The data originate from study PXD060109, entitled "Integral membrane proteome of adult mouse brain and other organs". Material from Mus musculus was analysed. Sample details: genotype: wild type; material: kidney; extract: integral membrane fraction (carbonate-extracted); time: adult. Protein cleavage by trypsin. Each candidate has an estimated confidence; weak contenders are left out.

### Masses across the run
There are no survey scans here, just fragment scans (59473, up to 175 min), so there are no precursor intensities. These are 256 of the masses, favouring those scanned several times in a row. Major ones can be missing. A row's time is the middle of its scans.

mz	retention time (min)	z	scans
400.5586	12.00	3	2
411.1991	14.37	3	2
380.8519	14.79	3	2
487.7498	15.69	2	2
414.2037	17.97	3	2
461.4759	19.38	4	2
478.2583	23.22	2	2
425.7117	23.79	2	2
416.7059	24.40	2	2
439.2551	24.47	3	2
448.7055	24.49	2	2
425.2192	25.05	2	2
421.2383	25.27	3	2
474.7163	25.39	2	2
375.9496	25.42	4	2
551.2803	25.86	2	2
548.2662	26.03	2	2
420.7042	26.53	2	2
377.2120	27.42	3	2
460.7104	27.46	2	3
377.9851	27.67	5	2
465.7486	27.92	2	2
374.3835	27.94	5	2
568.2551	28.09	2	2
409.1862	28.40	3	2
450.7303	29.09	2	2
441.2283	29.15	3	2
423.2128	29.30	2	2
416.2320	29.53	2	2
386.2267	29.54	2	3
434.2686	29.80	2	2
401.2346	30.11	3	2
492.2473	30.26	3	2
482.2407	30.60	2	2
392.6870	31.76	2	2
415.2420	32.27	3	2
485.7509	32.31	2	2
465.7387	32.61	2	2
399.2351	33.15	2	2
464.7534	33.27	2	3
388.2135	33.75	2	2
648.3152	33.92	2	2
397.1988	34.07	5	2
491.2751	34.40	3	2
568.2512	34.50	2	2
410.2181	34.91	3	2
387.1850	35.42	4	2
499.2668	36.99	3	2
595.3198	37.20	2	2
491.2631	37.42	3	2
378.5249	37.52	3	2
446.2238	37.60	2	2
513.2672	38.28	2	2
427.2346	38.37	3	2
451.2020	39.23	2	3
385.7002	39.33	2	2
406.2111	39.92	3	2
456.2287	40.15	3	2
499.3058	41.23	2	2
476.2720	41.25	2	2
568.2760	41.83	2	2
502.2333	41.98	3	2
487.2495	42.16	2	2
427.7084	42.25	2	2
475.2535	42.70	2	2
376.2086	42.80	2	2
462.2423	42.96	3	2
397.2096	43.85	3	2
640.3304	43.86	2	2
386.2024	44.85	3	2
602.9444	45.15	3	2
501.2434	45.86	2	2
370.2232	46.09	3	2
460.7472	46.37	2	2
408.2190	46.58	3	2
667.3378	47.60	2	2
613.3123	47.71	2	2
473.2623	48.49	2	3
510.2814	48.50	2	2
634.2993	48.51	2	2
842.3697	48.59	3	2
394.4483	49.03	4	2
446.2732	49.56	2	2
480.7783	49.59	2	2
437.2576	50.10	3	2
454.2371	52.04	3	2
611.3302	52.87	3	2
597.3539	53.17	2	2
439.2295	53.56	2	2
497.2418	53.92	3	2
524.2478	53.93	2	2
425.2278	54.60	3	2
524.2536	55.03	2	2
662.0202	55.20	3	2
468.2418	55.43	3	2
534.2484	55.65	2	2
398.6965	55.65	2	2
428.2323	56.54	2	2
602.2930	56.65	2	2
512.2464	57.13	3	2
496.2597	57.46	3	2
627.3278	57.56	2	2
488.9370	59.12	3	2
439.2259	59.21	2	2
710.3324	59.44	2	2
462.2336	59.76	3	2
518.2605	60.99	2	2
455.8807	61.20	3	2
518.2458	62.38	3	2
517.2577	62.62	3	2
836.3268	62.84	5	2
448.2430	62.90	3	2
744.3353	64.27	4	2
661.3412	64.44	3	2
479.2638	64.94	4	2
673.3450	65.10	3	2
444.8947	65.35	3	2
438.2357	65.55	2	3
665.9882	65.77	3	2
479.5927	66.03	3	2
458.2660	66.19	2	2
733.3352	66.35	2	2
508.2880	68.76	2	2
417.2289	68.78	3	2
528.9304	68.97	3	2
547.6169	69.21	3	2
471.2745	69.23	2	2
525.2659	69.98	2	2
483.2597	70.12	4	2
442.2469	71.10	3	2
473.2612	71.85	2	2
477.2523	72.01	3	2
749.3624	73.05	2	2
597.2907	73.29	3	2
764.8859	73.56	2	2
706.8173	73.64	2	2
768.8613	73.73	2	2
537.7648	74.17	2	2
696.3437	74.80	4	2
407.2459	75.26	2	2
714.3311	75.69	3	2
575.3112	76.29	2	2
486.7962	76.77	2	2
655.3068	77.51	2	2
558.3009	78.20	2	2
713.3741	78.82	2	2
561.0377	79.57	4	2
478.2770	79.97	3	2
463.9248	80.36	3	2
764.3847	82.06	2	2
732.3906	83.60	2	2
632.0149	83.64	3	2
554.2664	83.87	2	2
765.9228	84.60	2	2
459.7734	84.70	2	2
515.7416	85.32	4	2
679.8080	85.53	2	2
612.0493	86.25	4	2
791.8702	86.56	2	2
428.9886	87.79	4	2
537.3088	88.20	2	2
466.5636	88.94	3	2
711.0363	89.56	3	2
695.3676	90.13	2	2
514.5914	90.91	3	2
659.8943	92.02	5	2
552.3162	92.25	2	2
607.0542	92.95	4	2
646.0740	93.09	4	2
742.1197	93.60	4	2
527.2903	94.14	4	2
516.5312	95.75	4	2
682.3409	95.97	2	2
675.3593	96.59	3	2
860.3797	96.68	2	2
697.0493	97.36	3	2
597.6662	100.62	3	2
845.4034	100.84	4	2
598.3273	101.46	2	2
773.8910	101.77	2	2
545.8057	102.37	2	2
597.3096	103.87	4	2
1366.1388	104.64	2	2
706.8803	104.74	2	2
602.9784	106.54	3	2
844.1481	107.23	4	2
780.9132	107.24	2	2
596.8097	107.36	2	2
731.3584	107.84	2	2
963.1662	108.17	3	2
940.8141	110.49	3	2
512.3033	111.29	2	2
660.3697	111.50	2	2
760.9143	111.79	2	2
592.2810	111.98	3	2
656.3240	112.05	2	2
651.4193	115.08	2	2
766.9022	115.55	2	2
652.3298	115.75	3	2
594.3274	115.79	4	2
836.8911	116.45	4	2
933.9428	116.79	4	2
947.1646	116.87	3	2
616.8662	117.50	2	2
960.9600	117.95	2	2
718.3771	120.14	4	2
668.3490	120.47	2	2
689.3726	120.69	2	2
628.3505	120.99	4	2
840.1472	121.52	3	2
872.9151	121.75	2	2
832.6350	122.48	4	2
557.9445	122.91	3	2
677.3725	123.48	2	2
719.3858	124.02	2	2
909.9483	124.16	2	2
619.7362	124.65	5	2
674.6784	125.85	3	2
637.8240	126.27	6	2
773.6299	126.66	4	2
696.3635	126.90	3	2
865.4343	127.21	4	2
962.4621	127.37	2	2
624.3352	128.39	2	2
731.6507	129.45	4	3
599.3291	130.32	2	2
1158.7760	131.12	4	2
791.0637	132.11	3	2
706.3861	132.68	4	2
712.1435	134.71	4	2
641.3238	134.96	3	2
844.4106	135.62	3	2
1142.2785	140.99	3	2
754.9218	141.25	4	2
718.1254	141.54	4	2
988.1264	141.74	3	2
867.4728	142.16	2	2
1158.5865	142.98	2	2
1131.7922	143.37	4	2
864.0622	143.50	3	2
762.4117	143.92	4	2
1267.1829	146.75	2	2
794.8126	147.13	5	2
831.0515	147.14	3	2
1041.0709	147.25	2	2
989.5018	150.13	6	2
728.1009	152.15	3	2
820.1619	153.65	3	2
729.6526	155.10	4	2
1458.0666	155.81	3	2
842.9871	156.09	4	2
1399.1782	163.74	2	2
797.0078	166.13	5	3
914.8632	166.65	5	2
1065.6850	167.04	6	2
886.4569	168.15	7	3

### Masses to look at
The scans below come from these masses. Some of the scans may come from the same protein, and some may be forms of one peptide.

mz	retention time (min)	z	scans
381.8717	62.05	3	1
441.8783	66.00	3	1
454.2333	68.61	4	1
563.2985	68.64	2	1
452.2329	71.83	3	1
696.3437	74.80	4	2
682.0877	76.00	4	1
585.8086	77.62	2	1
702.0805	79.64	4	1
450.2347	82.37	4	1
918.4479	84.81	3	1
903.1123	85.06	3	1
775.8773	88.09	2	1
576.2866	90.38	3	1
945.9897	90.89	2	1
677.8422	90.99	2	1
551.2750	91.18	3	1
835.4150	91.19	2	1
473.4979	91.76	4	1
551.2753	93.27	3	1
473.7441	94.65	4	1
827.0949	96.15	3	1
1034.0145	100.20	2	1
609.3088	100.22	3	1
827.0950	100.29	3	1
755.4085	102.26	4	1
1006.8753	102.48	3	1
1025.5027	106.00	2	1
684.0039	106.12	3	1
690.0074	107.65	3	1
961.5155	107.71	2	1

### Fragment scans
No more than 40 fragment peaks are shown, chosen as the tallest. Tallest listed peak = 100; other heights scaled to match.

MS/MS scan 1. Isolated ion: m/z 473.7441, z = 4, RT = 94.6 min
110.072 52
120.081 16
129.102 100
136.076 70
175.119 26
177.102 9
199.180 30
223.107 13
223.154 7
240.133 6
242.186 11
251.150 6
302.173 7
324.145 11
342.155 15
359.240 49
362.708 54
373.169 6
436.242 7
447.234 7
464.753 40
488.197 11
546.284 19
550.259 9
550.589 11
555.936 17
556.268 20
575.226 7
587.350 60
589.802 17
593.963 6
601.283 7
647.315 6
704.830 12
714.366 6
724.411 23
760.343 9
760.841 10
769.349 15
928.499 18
Peak annotations:
175.119  y1 +R
359.240  y3 +AI
587.350  y5 +LN[Deamidated]
724.411  y6 +H
362.708  y6^2+
436.242  y7^2+ +F
928.499  y8 +G
464.753  y8^2+
546.284  y9^2+ +Y
589.802  y10^2+ +S
647.315  y11^2+ +D
704.830  y12^2+ +D
769.349  y13^2+ +E
555.936  y14^3+ +K
714.366  b6
760.343  y13-H2O^2+
760.841  y13-NH3^2+
199.180  a2
223.154  int. HL-CO
242.186  int. LK
251.150  int. HL
342.155  int. GFH
373.169  int. KED
488.197  int. KEDD
110.072  immonium H
120.081  immonium F
136.076  immonium Y
556.268  y14^3+ isotope
Leading candidate: LLKEDDSYGFHLN[Deamidated]AIR
Confidence: almost certain
Protein: Na(+)/H(+) exchange regulatory cofactor NHE-RF3 (Pdzk1, Q9JIL4)

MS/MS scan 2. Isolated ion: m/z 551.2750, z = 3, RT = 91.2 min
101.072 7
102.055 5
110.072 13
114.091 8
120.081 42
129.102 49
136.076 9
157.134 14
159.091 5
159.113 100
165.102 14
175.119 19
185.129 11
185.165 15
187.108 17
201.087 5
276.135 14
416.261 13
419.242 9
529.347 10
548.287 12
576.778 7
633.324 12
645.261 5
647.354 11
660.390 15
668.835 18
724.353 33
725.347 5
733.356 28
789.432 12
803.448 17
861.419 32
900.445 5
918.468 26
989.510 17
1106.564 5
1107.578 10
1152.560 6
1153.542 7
Peak annotations:
175.119  y1 +R
419.242  y3 +MI
548.287  y4 +E
647.354  y5 +V
803.448  y7 +GV
918.468  y8 +D
1152.560  y10 +D[Dehydrated]H
576.778  y10^2+
633.324  y11^2+ +L
668.835  y12^2+ +A
733.356  y13^2+ +E
187.108  b2 +SV
900.445  y8-H2O
724.353  y13-H2O^2+
159.113  a2
157.134  int. AL-CO
185.129  int. AL
201.087  int. EA
102.055  immonium E
110.072  immonium H
Leading candidate: SVEALD[Dehydrated]HDGVVEMIR
Confidence: highly likely
Protein: Na(+)/H(+) exchange regulatory cofactor NHE-RF3 (Pdzk1, Q9JIL4)

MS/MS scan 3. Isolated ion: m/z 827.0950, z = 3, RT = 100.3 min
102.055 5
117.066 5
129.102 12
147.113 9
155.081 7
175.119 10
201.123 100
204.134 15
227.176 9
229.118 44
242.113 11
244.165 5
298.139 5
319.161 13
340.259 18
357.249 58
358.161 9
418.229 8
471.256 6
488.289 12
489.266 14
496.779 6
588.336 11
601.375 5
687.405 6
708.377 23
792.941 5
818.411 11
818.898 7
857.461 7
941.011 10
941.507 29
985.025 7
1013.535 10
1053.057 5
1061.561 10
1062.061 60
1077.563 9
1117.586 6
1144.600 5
Peak annotations:
147.113  y1 +K
204.134  y2 +G
319.161  y3 +N[Deamidated]
418.229  y4 +V
489.266  y5 +A
588.336  y6 +V
687.405  y7 +V
941.011  y19^2+
1061.561  y22^2+ +PGS
229.118  b2 +DI
358.161  b3 +E
129.102  y1-H2O
201.123  a2
155.081  int. PG
242.113  int. PGS
298.139  int. PAE
102.055  immonium E
Leading candidate: DIEPGSPAEAAGLKNNDLVVAVN[Deamidated]GK
Confidence: highly likely
Protein: Na(+)/H(+) exchange regulatory cofactor NHE-RF3 (Pdzk1, Q9JIL4)

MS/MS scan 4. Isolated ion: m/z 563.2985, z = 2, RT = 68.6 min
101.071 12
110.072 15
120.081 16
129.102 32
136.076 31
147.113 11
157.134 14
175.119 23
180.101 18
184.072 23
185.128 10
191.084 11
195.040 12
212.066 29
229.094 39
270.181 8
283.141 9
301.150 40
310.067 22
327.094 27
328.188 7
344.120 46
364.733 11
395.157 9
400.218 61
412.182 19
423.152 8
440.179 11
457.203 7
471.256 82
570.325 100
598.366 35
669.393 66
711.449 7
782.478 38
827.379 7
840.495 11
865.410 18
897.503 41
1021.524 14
Peak annotations:
147.113  y1 +K
301.150  y3 +N[Ammonia-loss]G
400.218  y4 +V
471.256  y5 +A
570.325  y6 +V
669.393  y7 +V
782.478  y8 +L
897.503  y9 +D
229.094  b2 +NN
344.120  b3 +D
457.203  b4 +L
129.102  y1-H2O
283.141  y3-H2O
212.066  b2-NH3
327.094  b3-NH3
440.179  b4-NH3
270.181  int. VVA
328.188  int. DLV
Leading candidate: NNDLVVAVN[Ammonia-loss]GK
Confidence: more likely than not
Protein: Na(+)/H(+) exchange regulatory cofactor NHE-RF3 (Pdzk1, Q9JIL4), if the peptide is right

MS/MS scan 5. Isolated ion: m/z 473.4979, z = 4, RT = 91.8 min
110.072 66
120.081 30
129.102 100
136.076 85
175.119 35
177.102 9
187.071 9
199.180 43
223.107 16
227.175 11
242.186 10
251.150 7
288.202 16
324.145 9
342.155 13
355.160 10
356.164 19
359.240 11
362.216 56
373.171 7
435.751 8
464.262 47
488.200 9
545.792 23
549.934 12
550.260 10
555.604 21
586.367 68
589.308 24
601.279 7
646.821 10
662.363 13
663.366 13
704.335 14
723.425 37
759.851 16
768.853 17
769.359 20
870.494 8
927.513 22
Relative to scan 1, the neutral mass is about 0.98 Da lighter. Recurring here: that scan's y1 and y3. Moved by the same mass, divided by the ion's charge: scan 1's y5 to 586.367, y6 to 723.425, y6^2+ to 362.216, y7^2+ to 435.751, y8 to 927.513.
Peak annotations:
175.119  y1 +R
288.202  y2 +I
359.240  y3 +A
586.367  y5 +LN
723.425  y6 +H
362.216  y6^2+
870.494  y7 +F
435.751  y7^2+
927.513  y8 +G
464.262  y8^2+
545.792  y9^2+ +Y
589.308  y10^2+ +S
646.821  y11^2+ +D
704.335  y12^2+ +D
768.853  y13^2+ +E
555.604  y14^3+ +K
227.175  b2 +LL
759.851  y13-H2O^2+
199.180  a2
242.186  int. LK
251.150  int. HL
342.155  int. GFH
355.160  int. KED-H2O
373.171  int. KED
488.200  int. KEDD
110.072  immonium H
120.081  immonium F
136.076  immonium Y
769.359  y13^2+ isotope
Leading candidate: LLKEDDSYGFHLNAIR
Confidence: almost certain
Protein: Na(+)/H(+) exchange regulatory cofactor NHE-RF3 (Pdzk1, Q9JIL4)

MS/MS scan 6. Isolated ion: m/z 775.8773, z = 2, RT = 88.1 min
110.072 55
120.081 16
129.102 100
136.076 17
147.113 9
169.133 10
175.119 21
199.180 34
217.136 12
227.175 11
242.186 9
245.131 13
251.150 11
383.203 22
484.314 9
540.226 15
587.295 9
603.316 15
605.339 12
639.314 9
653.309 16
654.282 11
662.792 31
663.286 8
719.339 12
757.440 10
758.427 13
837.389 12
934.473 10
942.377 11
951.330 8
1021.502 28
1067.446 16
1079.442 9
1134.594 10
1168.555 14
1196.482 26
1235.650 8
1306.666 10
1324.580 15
Compared with scan 5, this peptide measures about 340.22 Da lighter. Shared peaks include scan 5's b2. Shifted by that mass: that scan's y6 to 383.203 (y3 here), y8 to 587.295 (y5 here).
Peak annotations:
383.203  y3 +HLN
587.295  y5 +GF
837.389  y7 +SY
1067.446  y9 +DD
1196.482  y10 +E
1324.580  y11 +K
662.792  y11^2+
719.339  y12^2+ +L
227.175  b2 +LL
484.314  b4 +KE
1168.555  b10
653.309  b11^2+ +H
654.282  y11-NH3^2+
199.180  a2
242.186  int. LK
251.150  int. HL
110.072  immonium H
120.081  immonium F
136.076  immonium Y
Leading candidate: LLKEDDSYGFHLN
Confidence: almost certain
Protein: Na(+)/H(+) exchange regulatory cofactor NHE-RF3 (Pdzk1, Q9JIL4)

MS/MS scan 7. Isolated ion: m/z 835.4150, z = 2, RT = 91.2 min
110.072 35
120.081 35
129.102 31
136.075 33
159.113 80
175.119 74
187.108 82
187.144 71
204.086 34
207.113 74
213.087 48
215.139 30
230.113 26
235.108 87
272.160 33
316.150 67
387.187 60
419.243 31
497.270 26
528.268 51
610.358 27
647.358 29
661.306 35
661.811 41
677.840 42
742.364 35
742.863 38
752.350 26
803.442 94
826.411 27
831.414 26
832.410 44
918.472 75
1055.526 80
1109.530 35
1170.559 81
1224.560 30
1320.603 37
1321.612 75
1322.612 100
Relative to scan 2, the neutral mass is about 18.01 Da heavier. Shared peaks include scan 2's b2, y1, y3, y5, y7 and y8. Moved by the same mass, divided by the ion's charge: that scan's y10 to 1170.559, y12^2+ to 677.840, y13^2+ to 742.364.
Peak annotations:
175.119  y1 +R
419.243  y3 +MI
647.358  y5 +VE
803.442  y7 +GV
918.472  y8 +D
1055.526  y9 +H
528.268  y9^2+
1170.559  y10 +D
677.840  y12^2+ +AL
742.364  y13^2+ +E
187.108  b2 +SV
316.150  b3 +E
387.187  b4 +A
752.350  b7 +LDH
159.113  a2
826.411  parent-H2O^2+
110.072  immonium H
742.863  y13^2+ isotope
Leading candidate: SVEALDHDGVVEMIR
Confidence: almost certain
Protein: Na(+)/H(+) exchange regulatory cofactor NHE-RF3 (Pdzk1, Q9JIL4)

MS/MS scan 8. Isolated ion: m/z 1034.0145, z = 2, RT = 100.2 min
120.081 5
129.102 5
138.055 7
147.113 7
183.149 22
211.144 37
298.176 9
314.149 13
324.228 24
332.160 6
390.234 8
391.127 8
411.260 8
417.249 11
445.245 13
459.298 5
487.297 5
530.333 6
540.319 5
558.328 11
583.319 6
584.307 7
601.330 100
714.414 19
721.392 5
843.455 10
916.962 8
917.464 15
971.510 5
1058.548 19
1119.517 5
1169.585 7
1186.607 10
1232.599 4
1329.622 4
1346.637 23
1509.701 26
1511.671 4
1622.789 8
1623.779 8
Peak annotations:
147.113  y1 +K
390.234  y4 +GSV
601.330  y6 +PN
714.414  y7 +L
843.455  y8 +E
971.510  y9 +Q
1058.548  y10 +S
1186.607  y11 +Q
1346.637  y12 +C[Carbamidomethyl]
1509.701  y13 +Y
1622.789  y14 +L
916.962  y16^2+ +PL
332.160  b3 +FSP
445.245  b4 +L
558.328  b5 +L
721.392  b6 +Y
129.102  y1-H2O
583.319  y6-H2O
584.307  y6-NH3
1169.585  y11-NH3
1329.622  y12-NH3
314.149  b3-H2O
540.319  b5-H2O
417.249  a4
530.333  a5
183.149  int. PL-CO
211.144  int. PL
298.176  int. SPL
324.228  int. PLL
411.260  int. SPLL
120.081  immonium F
917.464  y16^2+ isotope
1623.779  y14 isotope
Leading candidate: FSPLLYC[Carbamidomethyl]QSQELPNGSVK
Confidence: almost certain
Protein: Na(+)/H(+) exchange regulatory cofactor NHE-RF3 (Pdzk1, Q9JIL4)

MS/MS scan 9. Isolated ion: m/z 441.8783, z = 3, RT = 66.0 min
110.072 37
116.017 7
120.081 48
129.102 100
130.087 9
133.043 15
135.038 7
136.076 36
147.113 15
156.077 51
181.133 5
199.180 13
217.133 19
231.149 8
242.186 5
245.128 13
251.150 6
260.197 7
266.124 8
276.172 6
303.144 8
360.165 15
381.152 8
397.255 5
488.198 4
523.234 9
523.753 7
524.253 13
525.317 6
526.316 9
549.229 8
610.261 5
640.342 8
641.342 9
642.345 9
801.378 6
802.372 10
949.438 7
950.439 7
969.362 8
Relative to scan 6, the neutral mass is about 227.13 Da lighter. Moved by the same mass, divided by the ion's charge: that scan's y3 to 156.077 (y1 here), y5 to 360.165 (y3 here), y7 to 610.261 (y5 here), y10 to 969.362 (y8 here), y11^2+ to 549.229 (y9^2+ here).
Peak annotations:
156.077  y1 +H
303.144  y2 +F
360.165  y3 +G
523.234  y4 +Y
610.261  y5 +S
969.362  y8 +EDD
549.229  y9^2+ +K
199.180  a2
242.186  int. LK
488.198  int. KEDD
110.072  immonium H
120.081  immonium F
136.076  immonium Y
Leading candidate: LLKEDDSYGFH
Confidence: almost certain
Protein: Na(+)/H(+) exchange regulatory cofactor NHE-RF3 (Pdzk1, Q9JIL4)

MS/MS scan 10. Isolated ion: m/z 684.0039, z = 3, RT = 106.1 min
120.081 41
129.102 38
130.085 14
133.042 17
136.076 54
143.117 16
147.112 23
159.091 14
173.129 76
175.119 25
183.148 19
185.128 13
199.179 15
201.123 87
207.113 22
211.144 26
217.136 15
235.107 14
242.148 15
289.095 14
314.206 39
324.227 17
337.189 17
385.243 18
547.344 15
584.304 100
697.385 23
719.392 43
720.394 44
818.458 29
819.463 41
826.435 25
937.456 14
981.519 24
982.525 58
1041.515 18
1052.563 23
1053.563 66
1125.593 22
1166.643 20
Peak annotations:
147.112  y1 +K
584.304  y6
697.385  y7 +L
826.435  y8 +E
1041.515  y10 +SQ
235.107  b2 +FS
129.102  y1-H2O
130.085  y1-NH3
937.456  y9-NH3
207.113  a2
324.227  int. PLL
120.081  immonium F
133.042  immonium C(cam)
136.076  immonium Y
Leading candidate: FSPLLYC[Carbamidomethyl]QSQELPN[Ammonia-loss]GSVK
Confidence: less likely
Protein: Na(+)/H(+) exchange regulatory cofactor NHE-RF3 (Pdzk1, Q9JIL4), if the peptide is right

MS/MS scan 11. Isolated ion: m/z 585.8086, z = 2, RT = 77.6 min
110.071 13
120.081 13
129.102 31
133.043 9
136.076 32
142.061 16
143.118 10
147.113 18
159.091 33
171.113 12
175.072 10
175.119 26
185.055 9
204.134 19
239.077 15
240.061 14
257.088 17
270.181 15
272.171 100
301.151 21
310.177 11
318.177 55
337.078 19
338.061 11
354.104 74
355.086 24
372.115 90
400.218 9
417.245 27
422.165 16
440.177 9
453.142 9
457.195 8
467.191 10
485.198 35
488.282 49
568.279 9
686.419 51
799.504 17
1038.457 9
Peak annotations:
147.113  y1 +K
204.134  y2 +G
318.177  y3 +N
417.245  y4 +V
488.282  y5 +A
686.419  y7 +VV
799.504  y8 +L
257.088  b2 +[Formyl]-NN
372.115  b3 +D
485.198  b4 +L
129.102  y1-H2O
301.151  y3-NH3
400.218  y4-NH3
239.077  b2-H2O
240.061  b2-NH3
354.104  b3-H2O
355.086  b3-NH3
467.191  b4-H2O
143.118  int. VA-CO
171.113  int. VA
270.181  int. VVA
Leading candidate: [Formyl]-NNDLVVAVNGK
Confidence: more likely than not
Protein: Na(+)/H(+) exchange regulatory cofactor NHE-RF3 (Pdzk1, Q9JIL4), if the peptide is right

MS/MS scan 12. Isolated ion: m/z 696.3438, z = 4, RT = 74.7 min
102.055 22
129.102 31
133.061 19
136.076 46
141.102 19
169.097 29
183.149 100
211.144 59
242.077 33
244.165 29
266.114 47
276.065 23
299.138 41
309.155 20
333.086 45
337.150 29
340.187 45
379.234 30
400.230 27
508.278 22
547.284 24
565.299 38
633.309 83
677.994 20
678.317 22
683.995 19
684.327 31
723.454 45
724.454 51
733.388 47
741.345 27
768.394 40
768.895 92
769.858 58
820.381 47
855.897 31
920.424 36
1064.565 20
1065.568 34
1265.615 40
Peak annotations:
244.165  y2 +PK
1265.615  y11
633.309  y11^2+
741.345  y13^2+ +SE
769.858  y14^2+ +G
820.381  y15^2+ +T
855.897  y16^2+ +A
920.424  y17^2+ +E
683.995  y19^3+ +PL
565.299  b6
733.388  b8 +PA
129.102  y1-H2O
266.114  b3-H2O
337.150  b4-H2O
547.284  b6-H2O
102.055  a1
340.187  int. PLE
379.234  int. PAPI
508.278  int. PAPLE
684.327  y19^3+ isotope
Leading candidate: EGPAPIPAPLEATGSEPTEDAEGH[Carbamidomethyl]KPK
Confidence: less likely
Not ruled out: EGPAPIPAPLEATGSEPTEDAEGHK[Carbamidomethyl]PK [less likely]
Protein: Na(+)/H(+) exchange regulatory cofactor NHE-RF3 (Pdzk1, Q9JIL4), if the peptide is right

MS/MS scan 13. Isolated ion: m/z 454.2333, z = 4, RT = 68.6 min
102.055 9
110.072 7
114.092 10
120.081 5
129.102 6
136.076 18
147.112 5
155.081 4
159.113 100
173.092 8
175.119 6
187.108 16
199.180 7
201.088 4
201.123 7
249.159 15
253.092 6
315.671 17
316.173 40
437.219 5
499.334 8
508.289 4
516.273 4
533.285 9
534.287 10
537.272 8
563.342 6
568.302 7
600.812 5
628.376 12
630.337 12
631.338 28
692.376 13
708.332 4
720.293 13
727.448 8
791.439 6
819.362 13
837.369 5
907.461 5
Relative to scan 7, the neutral mass is about 144.09 Da heavier. Recurring here: that scan's b2. Shifted by that mass: that scan's y3 to 563.342 (y4 here), y5 to 791.439 (y6 here).
Peak annotations:
147.112  y1 +K
563.342  y4 +M[Oxidation]IR
692.376  y5 +E
791.439  y6 +V
187.108  b2 +SV
129.102  y1-H2O
499.334  y4-CH4SO
628.376  y5-CH4SO
727.448  y6-CH4SO
159.113  a2
907.461  parent^2+
102.055  immonium E
110.072  immonium H
Leading candidate: SVEALDHDGVVEM[Oxidation]IRK
Confidence: highly likely
Protein: Na(+)/H(+) exchange regulatory cofactor NHE-RF3 (Pdzk1, Q9JIL4)

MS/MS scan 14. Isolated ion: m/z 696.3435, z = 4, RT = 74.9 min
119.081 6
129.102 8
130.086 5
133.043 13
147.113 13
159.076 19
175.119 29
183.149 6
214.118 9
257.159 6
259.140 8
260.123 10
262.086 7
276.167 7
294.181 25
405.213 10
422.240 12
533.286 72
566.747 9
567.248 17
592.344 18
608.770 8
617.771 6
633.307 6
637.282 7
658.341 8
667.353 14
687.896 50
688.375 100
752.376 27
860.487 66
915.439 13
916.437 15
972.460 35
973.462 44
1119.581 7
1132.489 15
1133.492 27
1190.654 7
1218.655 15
Peak annotations: no assignments
Leading candidate: unassigned

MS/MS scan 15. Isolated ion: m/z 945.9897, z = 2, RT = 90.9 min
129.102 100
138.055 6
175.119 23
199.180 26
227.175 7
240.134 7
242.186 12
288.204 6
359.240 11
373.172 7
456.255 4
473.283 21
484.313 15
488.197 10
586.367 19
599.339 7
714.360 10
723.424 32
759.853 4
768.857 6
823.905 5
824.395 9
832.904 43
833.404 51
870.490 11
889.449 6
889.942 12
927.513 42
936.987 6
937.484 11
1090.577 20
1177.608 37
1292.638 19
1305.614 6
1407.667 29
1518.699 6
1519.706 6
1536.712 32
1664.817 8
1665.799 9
Same neutral mass as scan 5, in a different charge state. Shared peaks include scan 5's y1, y2, y3, y5, y6, y7, y8 and y13^2+.
Peak annotations:
175.119  y1 +R
288.204  y2 +I
359.240  y3 +A
473.283  y4 +N
586.367  y5 +L
723.424  y6 +H
870.490  y7 +F
927.513  y8 +G
1090.577  y9 +Y
1177.608  y10 +S
1292.638  y11 +D
1407.667  y12 +D
1536.712  y13 +E
768.857  y13^2+
1664.817  y14 +K
832.904  y14^2+
889.449  y15^2+ +L
227.175  b2 +LL
484.313  b4 +KE
599.339  b5 +D
714.360  b6 +D
1305.614  b11
456.255  y4-NH3
1518.699  y13-H2O
759.853  y13-H2O^2+
823.905  y14-H2O^2+
824.395  y14-NH3^2+
199.180  a2
936.987  parent-H2O^2+
937.484  parent-NH3^2+
242.186  int. LK
373.172  int. KED
488.197  int. KEDD
833.404  y14^2+ isotope
1519.706  y13-H2O isotope
Leading candidate: LLKEDDSYGFHLNAIR
Confidence: almost certain
Protein: Na(+)/H(+) exchange regulatory cofactor NHE-RF3 (Pdzk1, Q9JIL4)

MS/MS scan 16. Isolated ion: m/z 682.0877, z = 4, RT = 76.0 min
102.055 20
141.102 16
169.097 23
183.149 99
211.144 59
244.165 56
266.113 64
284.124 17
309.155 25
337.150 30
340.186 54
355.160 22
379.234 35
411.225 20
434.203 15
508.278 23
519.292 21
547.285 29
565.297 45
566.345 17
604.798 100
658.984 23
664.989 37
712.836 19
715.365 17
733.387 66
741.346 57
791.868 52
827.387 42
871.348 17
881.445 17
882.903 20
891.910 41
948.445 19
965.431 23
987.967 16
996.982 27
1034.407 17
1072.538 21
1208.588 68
Peak annotations:
244.165  y2 +PK
566.345  y5 +GHK
881.445  y8 +DAE
1208.588  y11 +PTE
604.798  y11^2+
712.836  y13^2+ +SE
741.346  y14^2+ +G
791.868  y15^2+ +T
827.387  y16^2+ +A
891.910  y17^2+ +E
948.445  y18^2+ +L
996.982  y19^2+ +P
664.989  y19^3+
284.124  b3 +EGP
355.160  b4 +A
565.297  b6 +PI
733.387  b8 +PA
882.903  y17-H2O^2+
987.967  y19-H2O^2+
266.113  b3-H2O
337.150  b4-H2O
434.203  b5-H2O
547.285  b6-H2O
102.055  a1
141.102  int. PA-CO
169.097  int. PA
183.149  int. PI-CO
211.144  int. PI
340.186  int. PLE
379.234  int. PAPI
411.225  int. APLE
508.278  int. PAPLE
Leading candidate: EGPAPIPAPLEATGSEPTEDAEGHKPK
Confidence: almost certain
Protein: Na(+)/H(+) exchange regulatory cofactor NHE-RF3 (Pdzk1, Q9JIL4)

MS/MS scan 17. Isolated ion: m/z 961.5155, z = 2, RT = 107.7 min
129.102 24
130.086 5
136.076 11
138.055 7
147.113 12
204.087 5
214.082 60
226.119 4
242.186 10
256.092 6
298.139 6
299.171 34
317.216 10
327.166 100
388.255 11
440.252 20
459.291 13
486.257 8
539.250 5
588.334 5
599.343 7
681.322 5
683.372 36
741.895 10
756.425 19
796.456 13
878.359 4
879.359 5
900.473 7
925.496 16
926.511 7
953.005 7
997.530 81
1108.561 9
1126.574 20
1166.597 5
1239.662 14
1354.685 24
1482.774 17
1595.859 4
Peak annotations:
147.113  y1 +K
317.216  y3 +GL
388.255  y4 +A
459.291  y5 +A
588.334  y6 +E
756.425  y8 +PA
900.473  y10 +GS
997.530  y11 +P
1126.574  y12 +E
1239.662  y13 +I
1354.685  y14 +D
1482.774  y15 +K
741.895  y15^2+
1595.859  y16 +I
214.082  b2 +[Formyl]-GQ
327.166  b3 +I
440.252  b4 +I
683.372  b6 +KD
796.456  b7 +I
925.496  b8 +E
1166.597  b11 +PGS
129.102  y1-H2O
130.086  y1-NH3
242.186  y2-H2O
1108.561  y12-H2O
299.171  a3
953.005  parent-NH3^2+
298.139  int. PAE
486.257  int. KDIE
539.250  int. PGSPAE
Leading candidate: [Formyl]-GQIIKDIEPGSPAEAAGLK
Confidence: highly likely
Protein: Na(+)/H(+) exchange regulatory cofactor NHE-RF3 (Pdzk1, Q9JIL4)

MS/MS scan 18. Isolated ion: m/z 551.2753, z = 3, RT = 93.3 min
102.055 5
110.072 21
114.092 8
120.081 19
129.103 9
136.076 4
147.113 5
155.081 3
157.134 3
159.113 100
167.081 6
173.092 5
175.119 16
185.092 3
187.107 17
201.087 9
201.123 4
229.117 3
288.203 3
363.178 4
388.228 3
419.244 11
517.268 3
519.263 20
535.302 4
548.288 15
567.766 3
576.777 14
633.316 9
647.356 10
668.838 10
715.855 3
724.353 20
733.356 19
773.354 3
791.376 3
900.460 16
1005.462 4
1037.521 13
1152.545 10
The same precursor as scan 2, but 2 min later. A modification may sit on another residue here, which would move the fragments between the two sites. Recurring here: that scan's y3, y4, y5, y10, y10^2+, y11^2+, y12^2+ and y13^2+.
Peak annotations:
175.119  y1 +R
288.203  y2 +I
419.244  y3 +M
548.288  y4 +E
647.356  y5 +V
900.460  y8 +D[Dehydrated]GV
1037.521  y9 +H
519.263  y9^2+
1152.545  y10 +D
576.777  y10^2+
633.316  y11^2+ +L
668.838  y12^2+ +A
733.356  y13^2+ +E
187.107  b2 +SV
1005.462  b10
567.766  y10-H2O^2+
724.353  y13-H2O^2+
159.113  a2
173.092  int. EA-CO
201.087  int. EA
201.123  int. VE-CO
229.117  int. VE
102.055  immonium E
110.072  immonium H
Leading candidate: SVEALDHD[Dehydrated]GVVEMIR
Confidence: highly likely
Protein: Na(+)/H(+) exchange regulatory cofactor NHE-RF3 (Pdzk1, Q9JIL4)

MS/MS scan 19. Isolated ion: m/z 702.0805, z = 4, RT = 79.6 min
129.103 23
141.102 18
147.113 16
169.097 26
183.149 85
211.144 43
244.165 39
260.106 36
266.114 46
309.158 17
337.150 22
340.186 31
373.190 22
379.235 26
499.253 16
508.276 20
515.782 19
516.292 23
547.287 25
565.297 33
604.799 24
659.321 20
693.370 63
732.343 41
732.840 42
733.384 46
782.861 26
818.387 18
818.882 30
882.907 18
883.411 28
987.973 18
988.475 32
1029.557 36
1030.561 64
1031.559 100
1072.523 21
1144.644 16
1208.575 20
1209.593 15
Compared with scan 16, this peptide measures about 79.97 Da heavier. The peaks in common include scan 16's b6, b8, y2, y11 and y11^2+.
Peak annotations:
147.113  y1 +K
244.165  y2 +P
1208.575  y11
604.799  y11^2+
565.297  b6
733.384  b8 +PA
129.103  y1-H2O
732.343  y14-H3PO4^2+
782.861  y15-H3PO4^2+
818.387  y16-H3PO4^2+
882.907  y17-H3PO4^2+
987.973  y19-H3PO4^2+
266.114  b3-H2O
337.150  b4-H2O
547.287  b6-H2O
340.186  int. PLE
379.235  int. PAPI
508.276  int. PAPLE
732.840  y14-H3PO4^2+ isotope
818.882  y16-H3PO4^2+ isotope
883.411  y17-H3PO4^2+ isotope
988.475  y19-H3PO4^2+ isotope
Leading candidate: EGPAPIPAPLEATGS[Phospho]EPTEDAEGHKPK
Confidence: highly likely
Protein: Na(+)/H(+) exchange regulatory cofactor NHE-RF3 (Pdzk1, Q9JIL4)

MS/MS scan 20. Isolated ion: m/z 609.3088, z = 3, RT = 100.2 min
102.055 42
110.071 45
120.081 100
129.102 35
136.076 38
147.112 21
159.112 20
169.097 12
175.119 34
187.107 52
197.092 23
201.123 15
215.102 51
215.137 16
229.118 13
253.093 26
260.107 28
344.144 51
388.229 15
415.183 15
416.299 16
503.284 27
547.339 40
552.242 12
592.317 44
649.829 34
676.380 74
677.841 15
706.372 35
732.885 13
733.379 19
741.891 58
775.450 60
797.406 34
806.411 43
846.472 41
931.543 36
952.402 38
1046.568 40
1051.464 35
Peak annotations:
147.112  y1 +K
416.299  y3 +IR
547.339  y4 +M
676.380  y5 +E
775.450  y6 +V
388.229  y6^2+
931.543  y8 +GV
1046.568  y9 +D
592.317  y10^2+ +H
649.829  y11^2+ +D
706.372  y12^2+ +L
741.891  y13^2+ +A
806.411  y14^2+ +E
215.102  b2 +[Formyl]-SV
344.144  b3 +E
415.183  b4 +A
952.402  b9
1051.464  b10 +V
129.102  y1-H2O
732.885  y13-H2O^2+
733.379  y13-NH3^2+
797.406  y14-H2O^2+
197.092  b2-H2O
187.107  a2
201.123  int. VE-CO
229.118  int. VE
253.093  int. DH
102.055  immonium E
110.071  immonium H
Leading candidate: [Formyl]-SVEALDHDGVVEMIRK
Confidence: highly likely
Protein: Na(+)/H(+) exchange regulatory cofactor NHE-RF3 (Pdzk1, Q9JIL4)

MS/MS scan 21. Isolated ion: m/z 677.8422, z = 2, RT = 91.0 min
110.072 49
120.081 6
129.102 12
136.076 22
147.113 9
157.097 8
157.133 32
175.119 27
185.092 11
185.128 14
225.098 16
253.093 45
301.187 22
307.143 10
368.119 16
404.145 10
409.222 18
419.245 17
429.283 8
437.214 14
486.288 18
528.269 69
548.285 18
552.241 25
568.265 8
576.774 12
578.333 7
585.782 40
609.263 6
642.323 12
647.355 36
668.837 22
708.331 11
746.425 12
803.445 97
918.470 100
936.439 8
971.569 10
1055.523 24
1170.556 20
Relative to scan 7, the neutral mass is about 315.15 Da lighter. The peaks in common include scan 7's y1, y3, y5, y7, y8, y9, y9^2+ and y10. Shifted by that mass: that scan's b7 to 437.214 (b4 here).
Peak annotations:
175.119  y1 +R
419.245  y3 +MI
548.285  y4 +E
647.355  y5 +V
746.425  y6 +V
803.445  y7 +G
918.470  y8 +D
1055.523  y9 +H
528.269  y9^2+
1170.556  y10 +D
585.782  y10^2+
642.323  y11^2+ +L
185.128  b2 +AL
437.214  b4 +DH
552.241  b5 +D
609.263  b6 +G
708.331  b7 +V
936.439  b9 +VE
576.774  y10-H2O^2+
157.133  a2
409.222  a4
668.837  parent-H2O^2+
129.102  int. GV-CO
157.097  int. GV
225.098  int. DH-CO
253.093  int. DH
368.119  int. DHD
110.072  immonium H
Leading candidate: ALDHDGVVEMIR
Confidence: almost certain
Protein: Na(+)/H(+) exchange regulatory cofactor NHE-RF3 (Pdzk1, Q9JIL4)

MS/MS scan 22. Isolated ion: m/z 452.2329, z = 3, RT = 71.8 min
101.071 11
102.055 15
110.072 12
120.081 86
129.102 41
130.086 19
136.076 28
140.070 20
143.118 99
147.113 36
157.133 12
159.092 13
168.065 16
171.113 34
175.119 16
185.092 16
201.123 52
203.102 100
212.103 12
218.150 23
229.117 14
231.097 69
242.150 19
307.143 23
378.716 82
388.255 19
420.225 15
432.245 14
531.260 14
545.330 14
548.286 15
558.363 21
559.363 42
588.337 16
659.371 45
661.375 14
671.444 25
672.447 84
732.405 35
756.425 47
Relative to scan 17, this peptide measures about 567.34 Da lighter. Recurring here: that scan's y1, y4, y6 and y8. Moved by the same mass: that scan's b7 to 229.117 (b2 here).
Peak annotations:
147.113  y1 +K
388.255  y4 +AGL
588.337  y6 +EA
659.371  y7 +A
756.425  y8 +P
378.716  y8^2+
229.117  b2 +DI
129.102  y1-H2O
130.086  y1-NH3
201.123  a2
242.150  int. AGL
102.055  immonium E
Leading candidate: DIEPGSPAEAAGLK
Confidence: highly likely
Protein: Na(+)/H(+) exchange regulatory cofactor NHE-RF3 (Pdzk1, Q9JIL4)

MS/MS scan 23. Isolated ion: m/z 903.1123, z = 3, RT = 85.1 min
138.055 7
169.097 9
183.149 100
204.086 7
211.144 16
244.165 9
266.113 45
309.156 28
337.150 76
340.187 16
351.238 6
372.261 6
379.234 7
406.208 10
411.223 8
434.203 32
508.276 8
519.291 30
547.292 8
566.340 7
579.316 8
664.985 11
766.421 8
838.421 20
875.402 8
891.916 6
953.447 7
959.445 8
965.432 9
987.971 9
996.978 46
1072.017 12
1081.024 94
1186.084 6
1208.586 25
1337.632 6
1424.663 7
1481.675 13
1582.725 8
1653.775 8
Relative to scan 16, this peptide measures about 18.01 Da lighter. Recurring here: that scan's y2, y5, y11, y17^2+ and y19^2+. Shifted by that mass: scan 16's b3 to 266.113, b4 to 337.150, b6 to 547.292.
Peak annotations:
244.165  y2 +PK
372.261  y3 +K
566.340  y5 +GH
766.421  y7 +AE
1208.586  y11
1337.632  y12 +E
1424.663  y13 +S
1481.675  y14 +G
1582.725  y15 +T
1653.775  y16 +A
891.916  y17^2+ +E
996.978  y19^2+ +PL
1081.024  y21^2+ +PA
1186.084  y23^2+ +PI
266.113  b3 +E[Dehydrated]GP
337.150  b4 +A
434.203  b5 +P
547.292  b6 +I
987.971  y19-H2O^2+
1072.017  y21-H2O^2+
309.156  a4
406.208  a5
519.291  a6
169.097  int. PA
183.149  int. PI-CO
211.144  int. PI
340.187  int. PLE
379.234  int. PAPI
411.223  int. APLE
508.276  int. PAPLE
579.316  int. PAPLEA
Leading candidate: E[Dehydrated]GPAPIPAPLEATGSEPTEDAEGHKPK
Confidence: about even
Not ruled out: EGPAPIPAPLE[Dehydrated]ATGSEPTEDAEGHKPK [less likely]
Protein: Na(+)/H(+) exchange regulatory cofactor NHE-RF3 (Pdzk1, Q9JIL4), if the peptide is right

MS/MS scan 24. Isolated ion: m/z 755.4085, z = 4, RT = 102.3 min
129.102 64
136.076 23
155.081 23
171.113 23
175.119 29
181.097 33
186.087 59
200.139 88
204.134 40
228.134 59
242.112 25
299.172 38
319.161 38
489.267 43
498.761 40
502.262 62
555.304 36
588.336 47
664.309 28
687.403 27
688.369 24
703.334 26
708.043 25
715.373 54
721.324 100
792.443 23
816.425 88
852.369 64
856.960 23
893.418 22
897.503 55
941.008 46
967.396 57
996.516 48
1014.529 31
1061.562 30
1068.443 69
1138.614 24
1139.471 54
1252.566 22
Relative to scan 3, the neutral mass is about 539.34 Da heavier. Recurring here: that scan's y2, y3, y5, y6, y7, y19^2+ and y22^2+. Shifted by that mass: that scan's b3 to 897.503 (b8 here).
Peak annotations:
204.134  y2 +GK
319.161  y3 +N[Deamidated]
489.267  y5 +AV
588.336  y6 +V
687.403  y7 +V
792.443  y16^2+
856.960  y17^2+ +E
941.008  y19^2+ +PA
1061.562  y22^2+ +PGS
708.043  y22^3+
186.087  b2 +GQ
299.172  b3 +I
897.503  b8
1138.614  b11 +PGS
129.102  y1-H2O
242.112  int. PGS
Leading candidate: GQIIKDIEPGSPAEAAGLKNNDLVVAVN[Deamidated]GK
Confidence: highly likely
Protein: Na(+)/H(+) exchange regulatory cofactor NHE-RF3 (Pdzk1, Q9JIL4)

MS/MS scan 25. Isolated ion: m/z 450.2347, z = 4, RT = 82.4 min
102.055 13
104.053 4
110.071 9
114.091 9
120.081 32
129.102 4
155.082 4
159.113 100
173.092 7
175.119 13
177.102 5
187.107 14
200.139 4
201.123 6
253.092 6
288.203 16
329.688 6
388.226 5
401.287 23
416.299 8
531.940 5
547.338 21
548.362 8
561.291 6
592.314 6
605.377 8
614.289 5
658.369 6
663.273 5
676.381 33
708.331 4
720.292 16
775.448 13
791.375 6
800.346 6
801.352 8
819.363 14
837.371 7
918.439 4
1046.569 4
Compared with scan 13, this peptide measures about 15.99 Da lighter. The peaks in common include scan 13's b2. Shifted by that mass: that scan's y4 to 547.338, y5 to 676.381, y6 to 775.448.
Peak annotations:
416.299  y3 +IRK
547.338  y4 +M
676.381  y5 +E
775.448  y6 +V
388.226  y6^2+
1046.569  y9 +DGV
592.314  y10^2+ +H
187.107  b2 +SV
129.102  y1-H2O
200.139  y3-NH3^2+
658.369  y5-H2O
329.688  y5-H2O^2+
159.113  a2
253.092  int. DH
102.055  immonium E
104.053  immonium M
110.071  immonium H
Leading candidate: SVEALDHDGVVEMIRK
Confidence: highly likely
Protein: Na(+)/H(+) exchange regulatory cofactor NHE-RF3 (Pdzk1, Q9JIL4)

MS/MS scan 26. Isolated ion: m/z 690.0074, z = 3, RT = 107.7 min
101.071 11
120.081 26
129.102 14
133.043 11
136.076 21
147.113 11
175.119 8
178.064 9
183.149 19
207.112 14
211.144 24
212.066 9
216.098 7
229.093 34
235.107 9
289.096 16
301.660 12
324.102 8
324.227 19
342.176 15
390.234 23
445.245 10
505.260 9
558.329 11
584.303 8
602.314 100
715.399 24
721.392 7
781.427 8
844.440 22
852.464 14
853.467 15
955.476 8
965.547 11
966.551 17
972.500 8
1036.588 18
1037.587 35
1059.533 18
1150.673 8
Against scan 8, the neutral mass is about 0.99 Da heavier. Shared peaks include that scan's b4, b5, b6, y1 and y4. Moved by the same mass: that scan's y6 to 602.314, y7 to 715.399, y8 to 844.440, y9 to 972.500, y10 to 1059.533.
Peak annotations:
147.113  y1 +K
390.234  y4 +GSV
505.260  y5 +N[Deamidated]
602.314  y6 +P
301.660  y6^2+
715.399  y7 +L
844.440  y8 +E
972.500  y9 +Q
1059.533  y10 +S
235.107  b2 +FS
445.245  b4 +PL
558.329  b5 +L
721.392  b6 +Y
129.102  y1-H2O
584.303  y6-H2O
955.476  y9-NH3
207.112  a2
183.149  int. PL-CO
211.144  int. PL
216.098  int. QS
289.096  int. C[Carbamidomethyl]Q
324.102  int. YC[Carbamidomethyl]
324.227  int. PLL
101.071  immonium Q
120.081  immonium F
133.043  immonium C(cam)
136.076  immonium Y
Leading candidate: FSPLLYC[Carbamidomethyl]QSQELPN[Deamidated]GSVK
Confidence: almost certain
Protein: Na(+)/H(+) exchange regulatory cofactor NHE-RF3 (Pdzk1, Q9JIL4)

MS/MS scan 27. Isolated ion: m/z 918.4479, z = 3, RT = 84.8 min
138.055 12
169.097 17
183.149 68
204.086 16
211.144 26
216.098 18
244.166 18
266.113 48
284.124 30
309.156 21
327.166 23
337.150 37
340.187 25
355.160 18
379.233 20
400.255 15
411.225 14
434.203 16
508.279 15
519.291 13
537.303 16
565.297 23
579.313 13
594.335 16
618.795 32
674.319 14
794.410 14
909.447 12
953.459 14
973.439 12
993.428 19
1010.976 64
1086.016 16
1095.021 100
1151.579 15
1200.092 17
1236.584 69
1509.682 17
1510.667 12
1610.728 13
Relative to scan 16, the neutral mass is about 28.00 Da heavier. Recurring here: scan 16's b3, b4, b6 and y2. Shifted by that mass, divided by the ion's charge: scan 16's y5 to 594.335, y8 to 909.447, y11 to 1236.584, y11^2+ to 618.795, y19^2+ to 1010.976.
Peak annotations:
244.166  y2 +PK
400.255  y3 +K[Formyl]
594.335  y5 +GH
794.410  y7 +AE
909.447  y8 +D
1236.584  y11 +PTE
618.795  y11^2+
1509.682  y14 +GSE
1610.728  y15 +T
1010.976  y19^2+
1095.021  y21^2+ +PA
1200.092  y23^2+ +PI
284.124  b3 +EGP
355.160  b4 +A
565.297  b6 +PI
674.319  y12-H2O^2+
1086.016  y21-H2O^2+
266.113  b3-H2O
337.150  b4-H2O
434.203  b5-H2O
327.166  a4
537.303  a6
169.097  int. PA
183.149  int. PI-CO
211.144  int. PI
340.187  int. PLE
379.233  int. PAPI
411.225  int. APLE
508.279  int. PAPLE
579.313  int. PAPLEA
Leading candidate: EGPAPIPAPLEATGSEPTEDAEGHK[Formyl]PK
Confidence: highly likely
Protein: Na(+)/H(+) exchange regulatory cofactor NHE-RF3 (Pdzk1, Q9JIL4)

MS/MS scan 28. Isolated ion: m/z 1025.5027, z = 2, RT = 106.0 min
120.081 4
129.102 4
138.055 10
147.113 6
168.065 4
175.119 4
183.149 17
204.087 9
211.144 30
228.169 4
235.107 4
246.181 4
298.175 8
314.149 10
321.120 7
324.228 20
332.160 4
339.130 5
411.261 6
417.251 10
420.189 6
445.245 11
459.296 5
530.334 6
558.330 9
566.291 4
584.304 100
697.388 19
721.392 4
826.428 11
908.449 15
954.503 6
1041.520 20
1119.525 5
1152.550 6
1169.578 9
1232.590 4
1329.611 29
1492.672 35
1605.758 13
Relative to scan 8, this peptide measures about 17.02 Da lighter. The peaks in common include that scan's b3, b4, b5, b6 and y1. Moved by the same mass: that scan's y6 to 584.304, y7 to 697.388, y8 to 826.428, y10 to 1041.520, y11 to 1169.578.
Peak annotations:
147.113  y1 +K
246.181  y2 +V
584.304  y6
697.388  y7 +L
826.428  y8 +E
1041.520  y10 +SQ
1169.578  y11 +Q
1329.611  y12 +C[Carbamidomethyl]
1492.672  y13 +Y
1605.758  y14 +L
908.449  y16^2+ +PL
235.107  b2 +FS
332.160  b3 +P
445.245  b4 +L
558.330  b5 +L
721.392  b6 +Y
129.102  y1-H2O
228.169  y2-H2O
566.291  y6-H2O
1152.550  y11-NH3
314.149  b3-H2O
417.251  a4
530.334  a5
183.149  int. PL-CO
211.144  int. PL
298.175  int. SPL
324.228  int. PLL
339.130  int. PN[Ammonia-loss]GS
411.261  int. SPLL
120.081  immonium F
Leading candidate: FSPLLYC[Carbamidomethyl]QSQELPN[Ammonia-loss]GSVK
Confidence: more likely than not
Protein: Na(+)/H(+) exchange regulatory cofactor NHE-RF3 (Pdzk1, Q9JIL4), if the peptide is right

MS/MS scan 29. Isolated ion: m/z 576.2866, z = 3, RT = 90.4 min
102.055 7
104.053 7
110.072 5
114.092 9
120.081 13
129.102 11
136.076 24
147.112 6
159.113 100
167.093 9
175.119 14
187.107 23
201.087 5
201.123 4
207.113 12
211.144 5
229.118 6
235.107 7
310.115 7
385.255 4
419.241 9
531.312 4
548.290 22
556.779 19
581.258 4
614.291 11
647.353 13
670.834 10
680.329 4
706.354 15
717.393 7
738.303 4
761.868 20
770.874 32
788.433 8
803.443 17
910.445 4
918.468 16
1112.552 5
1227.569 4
Compared with scan 7, this peptide measures about 57.02 Da heavier. Shared peaks include scan 7's b2, y1, y3, y5, y7 and y8. Shifted by that mass, divided by the ion's charge: scan 7's y9 to 1112.552, y9^2+ to 556.779, y10 to 1227.569, y12^2+ to 706.354, y13^2+ to 770.874.
Peak annotations:
175.119  y1 +R
419.241  y3 +MI
548.290  y4 +E
647.353  y5 +V
803.443  y7 +GV
918.468  y8 +D
1112.552  y9 +H[Carbamidomethyl]
556.779  y9^2+
1227.569  y10 +D
614.291  y10^2+
670.834  y11^2+ +L
706.354  y12^2+ +A
770.874  y13^2+ +E
187.107  b2 +SV
761.868  y13-H2O^2+
159.113  a2
201.087  int. EA
201.123  int. VE-CO
229.118  int. VE
310.115  int. DH[Carbamidomethyl]
102.055  immonium E
104.053  immonium M
110.072  immonium H
Leading candidate: SVEALDH[Carbamidomethyl]DGVVEMIR
Confidence: highly likely
Protein: Na(+)/H(+) exchange regulatory cofactor NHE-RF3 (Pdzk1, Q9JIL4)

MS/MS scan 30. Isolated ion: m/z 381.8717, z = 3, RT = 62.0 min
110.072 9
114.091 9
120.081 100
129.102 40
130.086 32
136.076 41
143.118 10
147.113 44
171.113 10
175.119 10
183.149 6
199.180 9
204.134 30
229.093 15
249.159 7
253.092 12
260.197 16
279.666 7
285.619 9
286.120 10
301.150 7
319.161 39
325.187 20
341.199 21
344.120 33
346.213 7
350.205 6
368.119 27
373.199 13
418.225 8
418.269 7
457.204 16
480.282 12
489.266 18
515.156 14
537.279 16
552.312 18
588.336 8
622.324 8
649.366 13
Relative to scan 3, this peptide measures about 1335.67 Da lighter. Recurring here: that scan's y1, y2, y3, y4, y5 and y6.
Peak annotations:
147.113  y1 +K
204.134  y2 +G
319.161  y3 +N[Deamidated]
418.225  y4 +V
489.266  y5 +A
588.336  y6 +V
229.093  b2 +NN
344.120  b3 +D
457.204  b4 +L
129.102  y1-H2O
130.086  y1-NH3
301.150  y3-H2O
Leading candidate: NNDLVVAVN[Deamidated]GK
Confidence: almost certain
Protein: Na(+)/H(+) exchange regulatory cofactor NHE-RF3 (Pdzk1, Q9JIL4)

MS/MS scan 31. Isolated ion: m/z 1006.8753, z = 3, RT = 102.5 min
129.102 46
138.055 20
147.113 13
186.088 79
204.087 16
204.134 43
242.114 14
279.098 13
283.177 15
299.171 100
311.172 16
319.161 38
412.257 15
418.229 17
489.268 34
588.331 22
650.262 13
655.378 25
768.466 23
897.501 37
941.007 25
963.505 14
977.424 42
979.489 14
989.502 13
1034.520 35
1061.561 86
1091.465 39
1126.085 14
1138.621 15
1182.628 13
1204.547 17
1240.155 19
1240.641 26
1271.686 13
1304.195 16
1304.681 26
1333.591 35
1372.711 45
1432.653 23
Same neutral mass as scan 24, at another charge and at about the same time. The peaks in common include that scan's b8, b11, y2, y3, y5, y6, y19^2+ and y22^2+.
Peak annotations:
147.113  y1 +K
204.134  y2 +G
319.161  y3 +N[Deamidated]
418.229  y4 +V
489.268  y5 +A
588.331  y6 +V
1271.686  y12
941.007  y19^2+
1061.561  y22^2+ +PGS
1126.085  y23^2+ +E
1182.628  y24^2+ +I
1304.195  y26^2+ +KD
186.088  b2 +GQ
299.171  b3 +I
412.257  b4 +I
655.378  b6 +KD
768.466  b7 +I
897.501  b8 +E
1138.621  b11 +PGS
129.102  y1-H2O
242.114  int. PGS
Leading candidate: GQIIKDIEPGSPAEAAGLKNNDLVVAVN[Deamidated]GK
Confidence: almost certain
Protein: Na(+)/H(+) exchange regulatory cofactor NHE-RF3 (Pdzk1, Q9JIL4)

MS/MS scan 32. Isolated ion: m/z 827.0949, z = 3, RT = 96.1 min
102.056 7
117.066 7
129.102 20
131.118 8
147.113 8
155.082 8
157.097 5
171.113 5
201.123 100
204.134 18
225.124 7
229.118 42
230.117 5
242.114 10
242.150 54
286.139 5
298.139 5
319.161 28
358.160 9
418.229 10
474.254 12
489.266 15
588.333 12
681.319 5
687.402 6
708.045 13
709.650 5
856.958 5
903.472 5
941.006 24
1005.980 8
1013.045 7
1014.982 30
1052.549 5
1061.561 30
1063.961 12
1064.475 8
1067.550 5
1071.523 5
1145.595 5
The same precursor as scan 3, but 4 min earlier. The peaks in common include that scan's y2, y3, y4, y5, y6, y7, y19^2+ and y22^2+.
Peak annotations:
147.113  y1 +K
204.134  y2 +G
319.161  y3 +N[Deamidated]
418.229  y4 +V
489.266  y5 +A
588.333  y6 +V
687.402  y7 +V
856.958  y17^2+
941.006  y19^2+ +PA
1061.561  y22^2+ +PGS
708.045  y22^3+
229.118  b2 +DI
358.160  b3 +E
129.102  y1-H2O
1052.549  y22-H2O^2+
201.123  a2
155.082  int. PG
171.113  int. GL
242.114  int. PGS
242.150  int. AGL
286.139  int. AVN[Deamidated]
298.139  int. PAE
102.056  immonium E
Leading candidate: DIEPGSPAEAAGLKNNDLVVAVN[Deamidated]GK
Confidence: almost certain
Protein: Na(+)/H(+) exchange regulatory cofactor NHE-RF3 (Pdzk1, Q9JIL4)

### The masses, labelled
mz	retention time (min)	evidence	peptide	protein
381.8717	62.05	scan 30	NNDLVVAVN[Deamidated]GK	Pdzk1
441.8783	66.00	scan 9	LLKEDDSYGFH	Pdzk1
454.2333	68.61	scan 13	SVEALDHDGVVEM[Oxidation]IRK	Pdzk1
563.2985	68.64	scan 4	NNDLVVAVN[Ammonia-loss]GK (uncertain)	Pdzk1, if the peptide is right
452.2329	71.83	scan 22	DIEPGSPAEAAGLK	Pdzk1
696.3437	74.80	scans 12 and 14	EGPAPIPAPLEATGSEPTEDAEGH[Carbamidomethyl]KPK (only a guess)	Pdzk1, if the peptide is right
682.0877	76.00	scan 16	EGPAPIPAPLEATGSEPTEDAEGHKPK	Pdzk1
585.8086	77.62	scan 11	[Formyl]-NNDLVVAVNGK (uncertain)	Pdzk1, if the peptide is right
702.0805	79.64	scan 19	EGPAPIPAPLEATGS[Phospho]EPTEDAEGHKPK	Pdzk1
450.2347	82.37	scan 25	SVEALDHDGVVEMIRK	Pdzk1
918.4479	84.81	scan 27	EGPAPIPAPLEATGSEPTEDAEGHK[Formyl]PK	Pdzk1
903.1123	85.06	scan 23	E[Dehydrated]GPAPIPAPLEATGSEPTEDAEGHKPK (uncertain)	Pdzk1, if the peptide is right
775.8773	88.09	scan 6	LLKEDDSYGFHLN	Pdzk1
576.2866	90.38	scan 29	SVEALDH[Carbamidomethyl]DGVVEMIR	Pdzk1
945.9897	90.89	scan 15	LLKEDDSYGFHLNAIR	Pdzk1
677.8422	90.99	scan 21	ALDHDGVVEMIR	Pdzk1
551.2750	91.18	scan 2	SVEALD[Dehydrated]HDGVVEMIR	Pdzk1
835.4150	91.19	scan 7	SVEALDHDGVVEMIR	Pdzk1
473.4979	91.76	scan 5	LLKEDDSYGFHLNAIR	Pdzk1
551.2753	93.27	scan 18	SVEALDHD[Dehydrated]GVVEMIR	Pdzk1
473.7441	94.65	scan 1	LLKEDDSYGFHLN[Deamidated]AIR	Pdzk1
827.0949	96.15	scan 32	DIEPGSPAEAAGLKNNDLVVAVN[Deamidated]GK	Pdzk1
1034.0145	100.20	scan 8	FSPLLYC[Carbamidomethyl]QSQELPNGSVK	Pdzk1
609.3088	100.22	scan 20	[Formyl]-SVEALDHDGVVEMIRK	Pdzk1
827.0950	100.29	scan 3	DIEPGSPAEAAGLKNNDLVVAVN[Deamidated]GK	Pdzk1
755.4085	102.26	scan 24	GQIIKDIEPGSPAEAAGLKNNDLVVAVN[Deamidated]GK	Pdzk1
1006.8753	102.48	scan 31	GQIIKDIEPGSPAEAAGLKNNDLVVAVN[Deamidated]GK	Pdzk1
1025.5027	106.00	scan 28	FSPLLYC[Carbamidomethyl]QSQELPN[Ammonia-loss]GSVK (uncertain)	Pdzk1, if the peptide is right
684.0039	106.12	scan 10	FSPLLYC[Carbamidomethyl]QSQELPN[Ammonia-loss]GSVK (only a guess)	Pdzk1, if the peptide is right
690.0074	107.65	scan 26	FSPLLYC[Carbamidomethyl]QSQELPN[Deamidated]GSVK	Pdzk1
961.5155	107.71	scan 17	[Formyl]-GQIIKDIEPGSPAEAAGLK	Pdzk1

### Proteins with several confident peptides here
- Scans 1, 2, 3, 5, 6, 7, 8, 9, 13, 15, 16, 17, 18, 19, 20, 21, 22, 24, 25, 26, 27, 29, 30, 31 and 32: 13 peptides of Na(+)/H(+) exchange regulatory cofactor NHE-RF3 (Pdzk1, Q9JIL4). These scans cover residues 265-310, 333-377 and 381-396 of its 519 residues. Scans 4, 10, 11, 12, 23 and 28 may belong here too.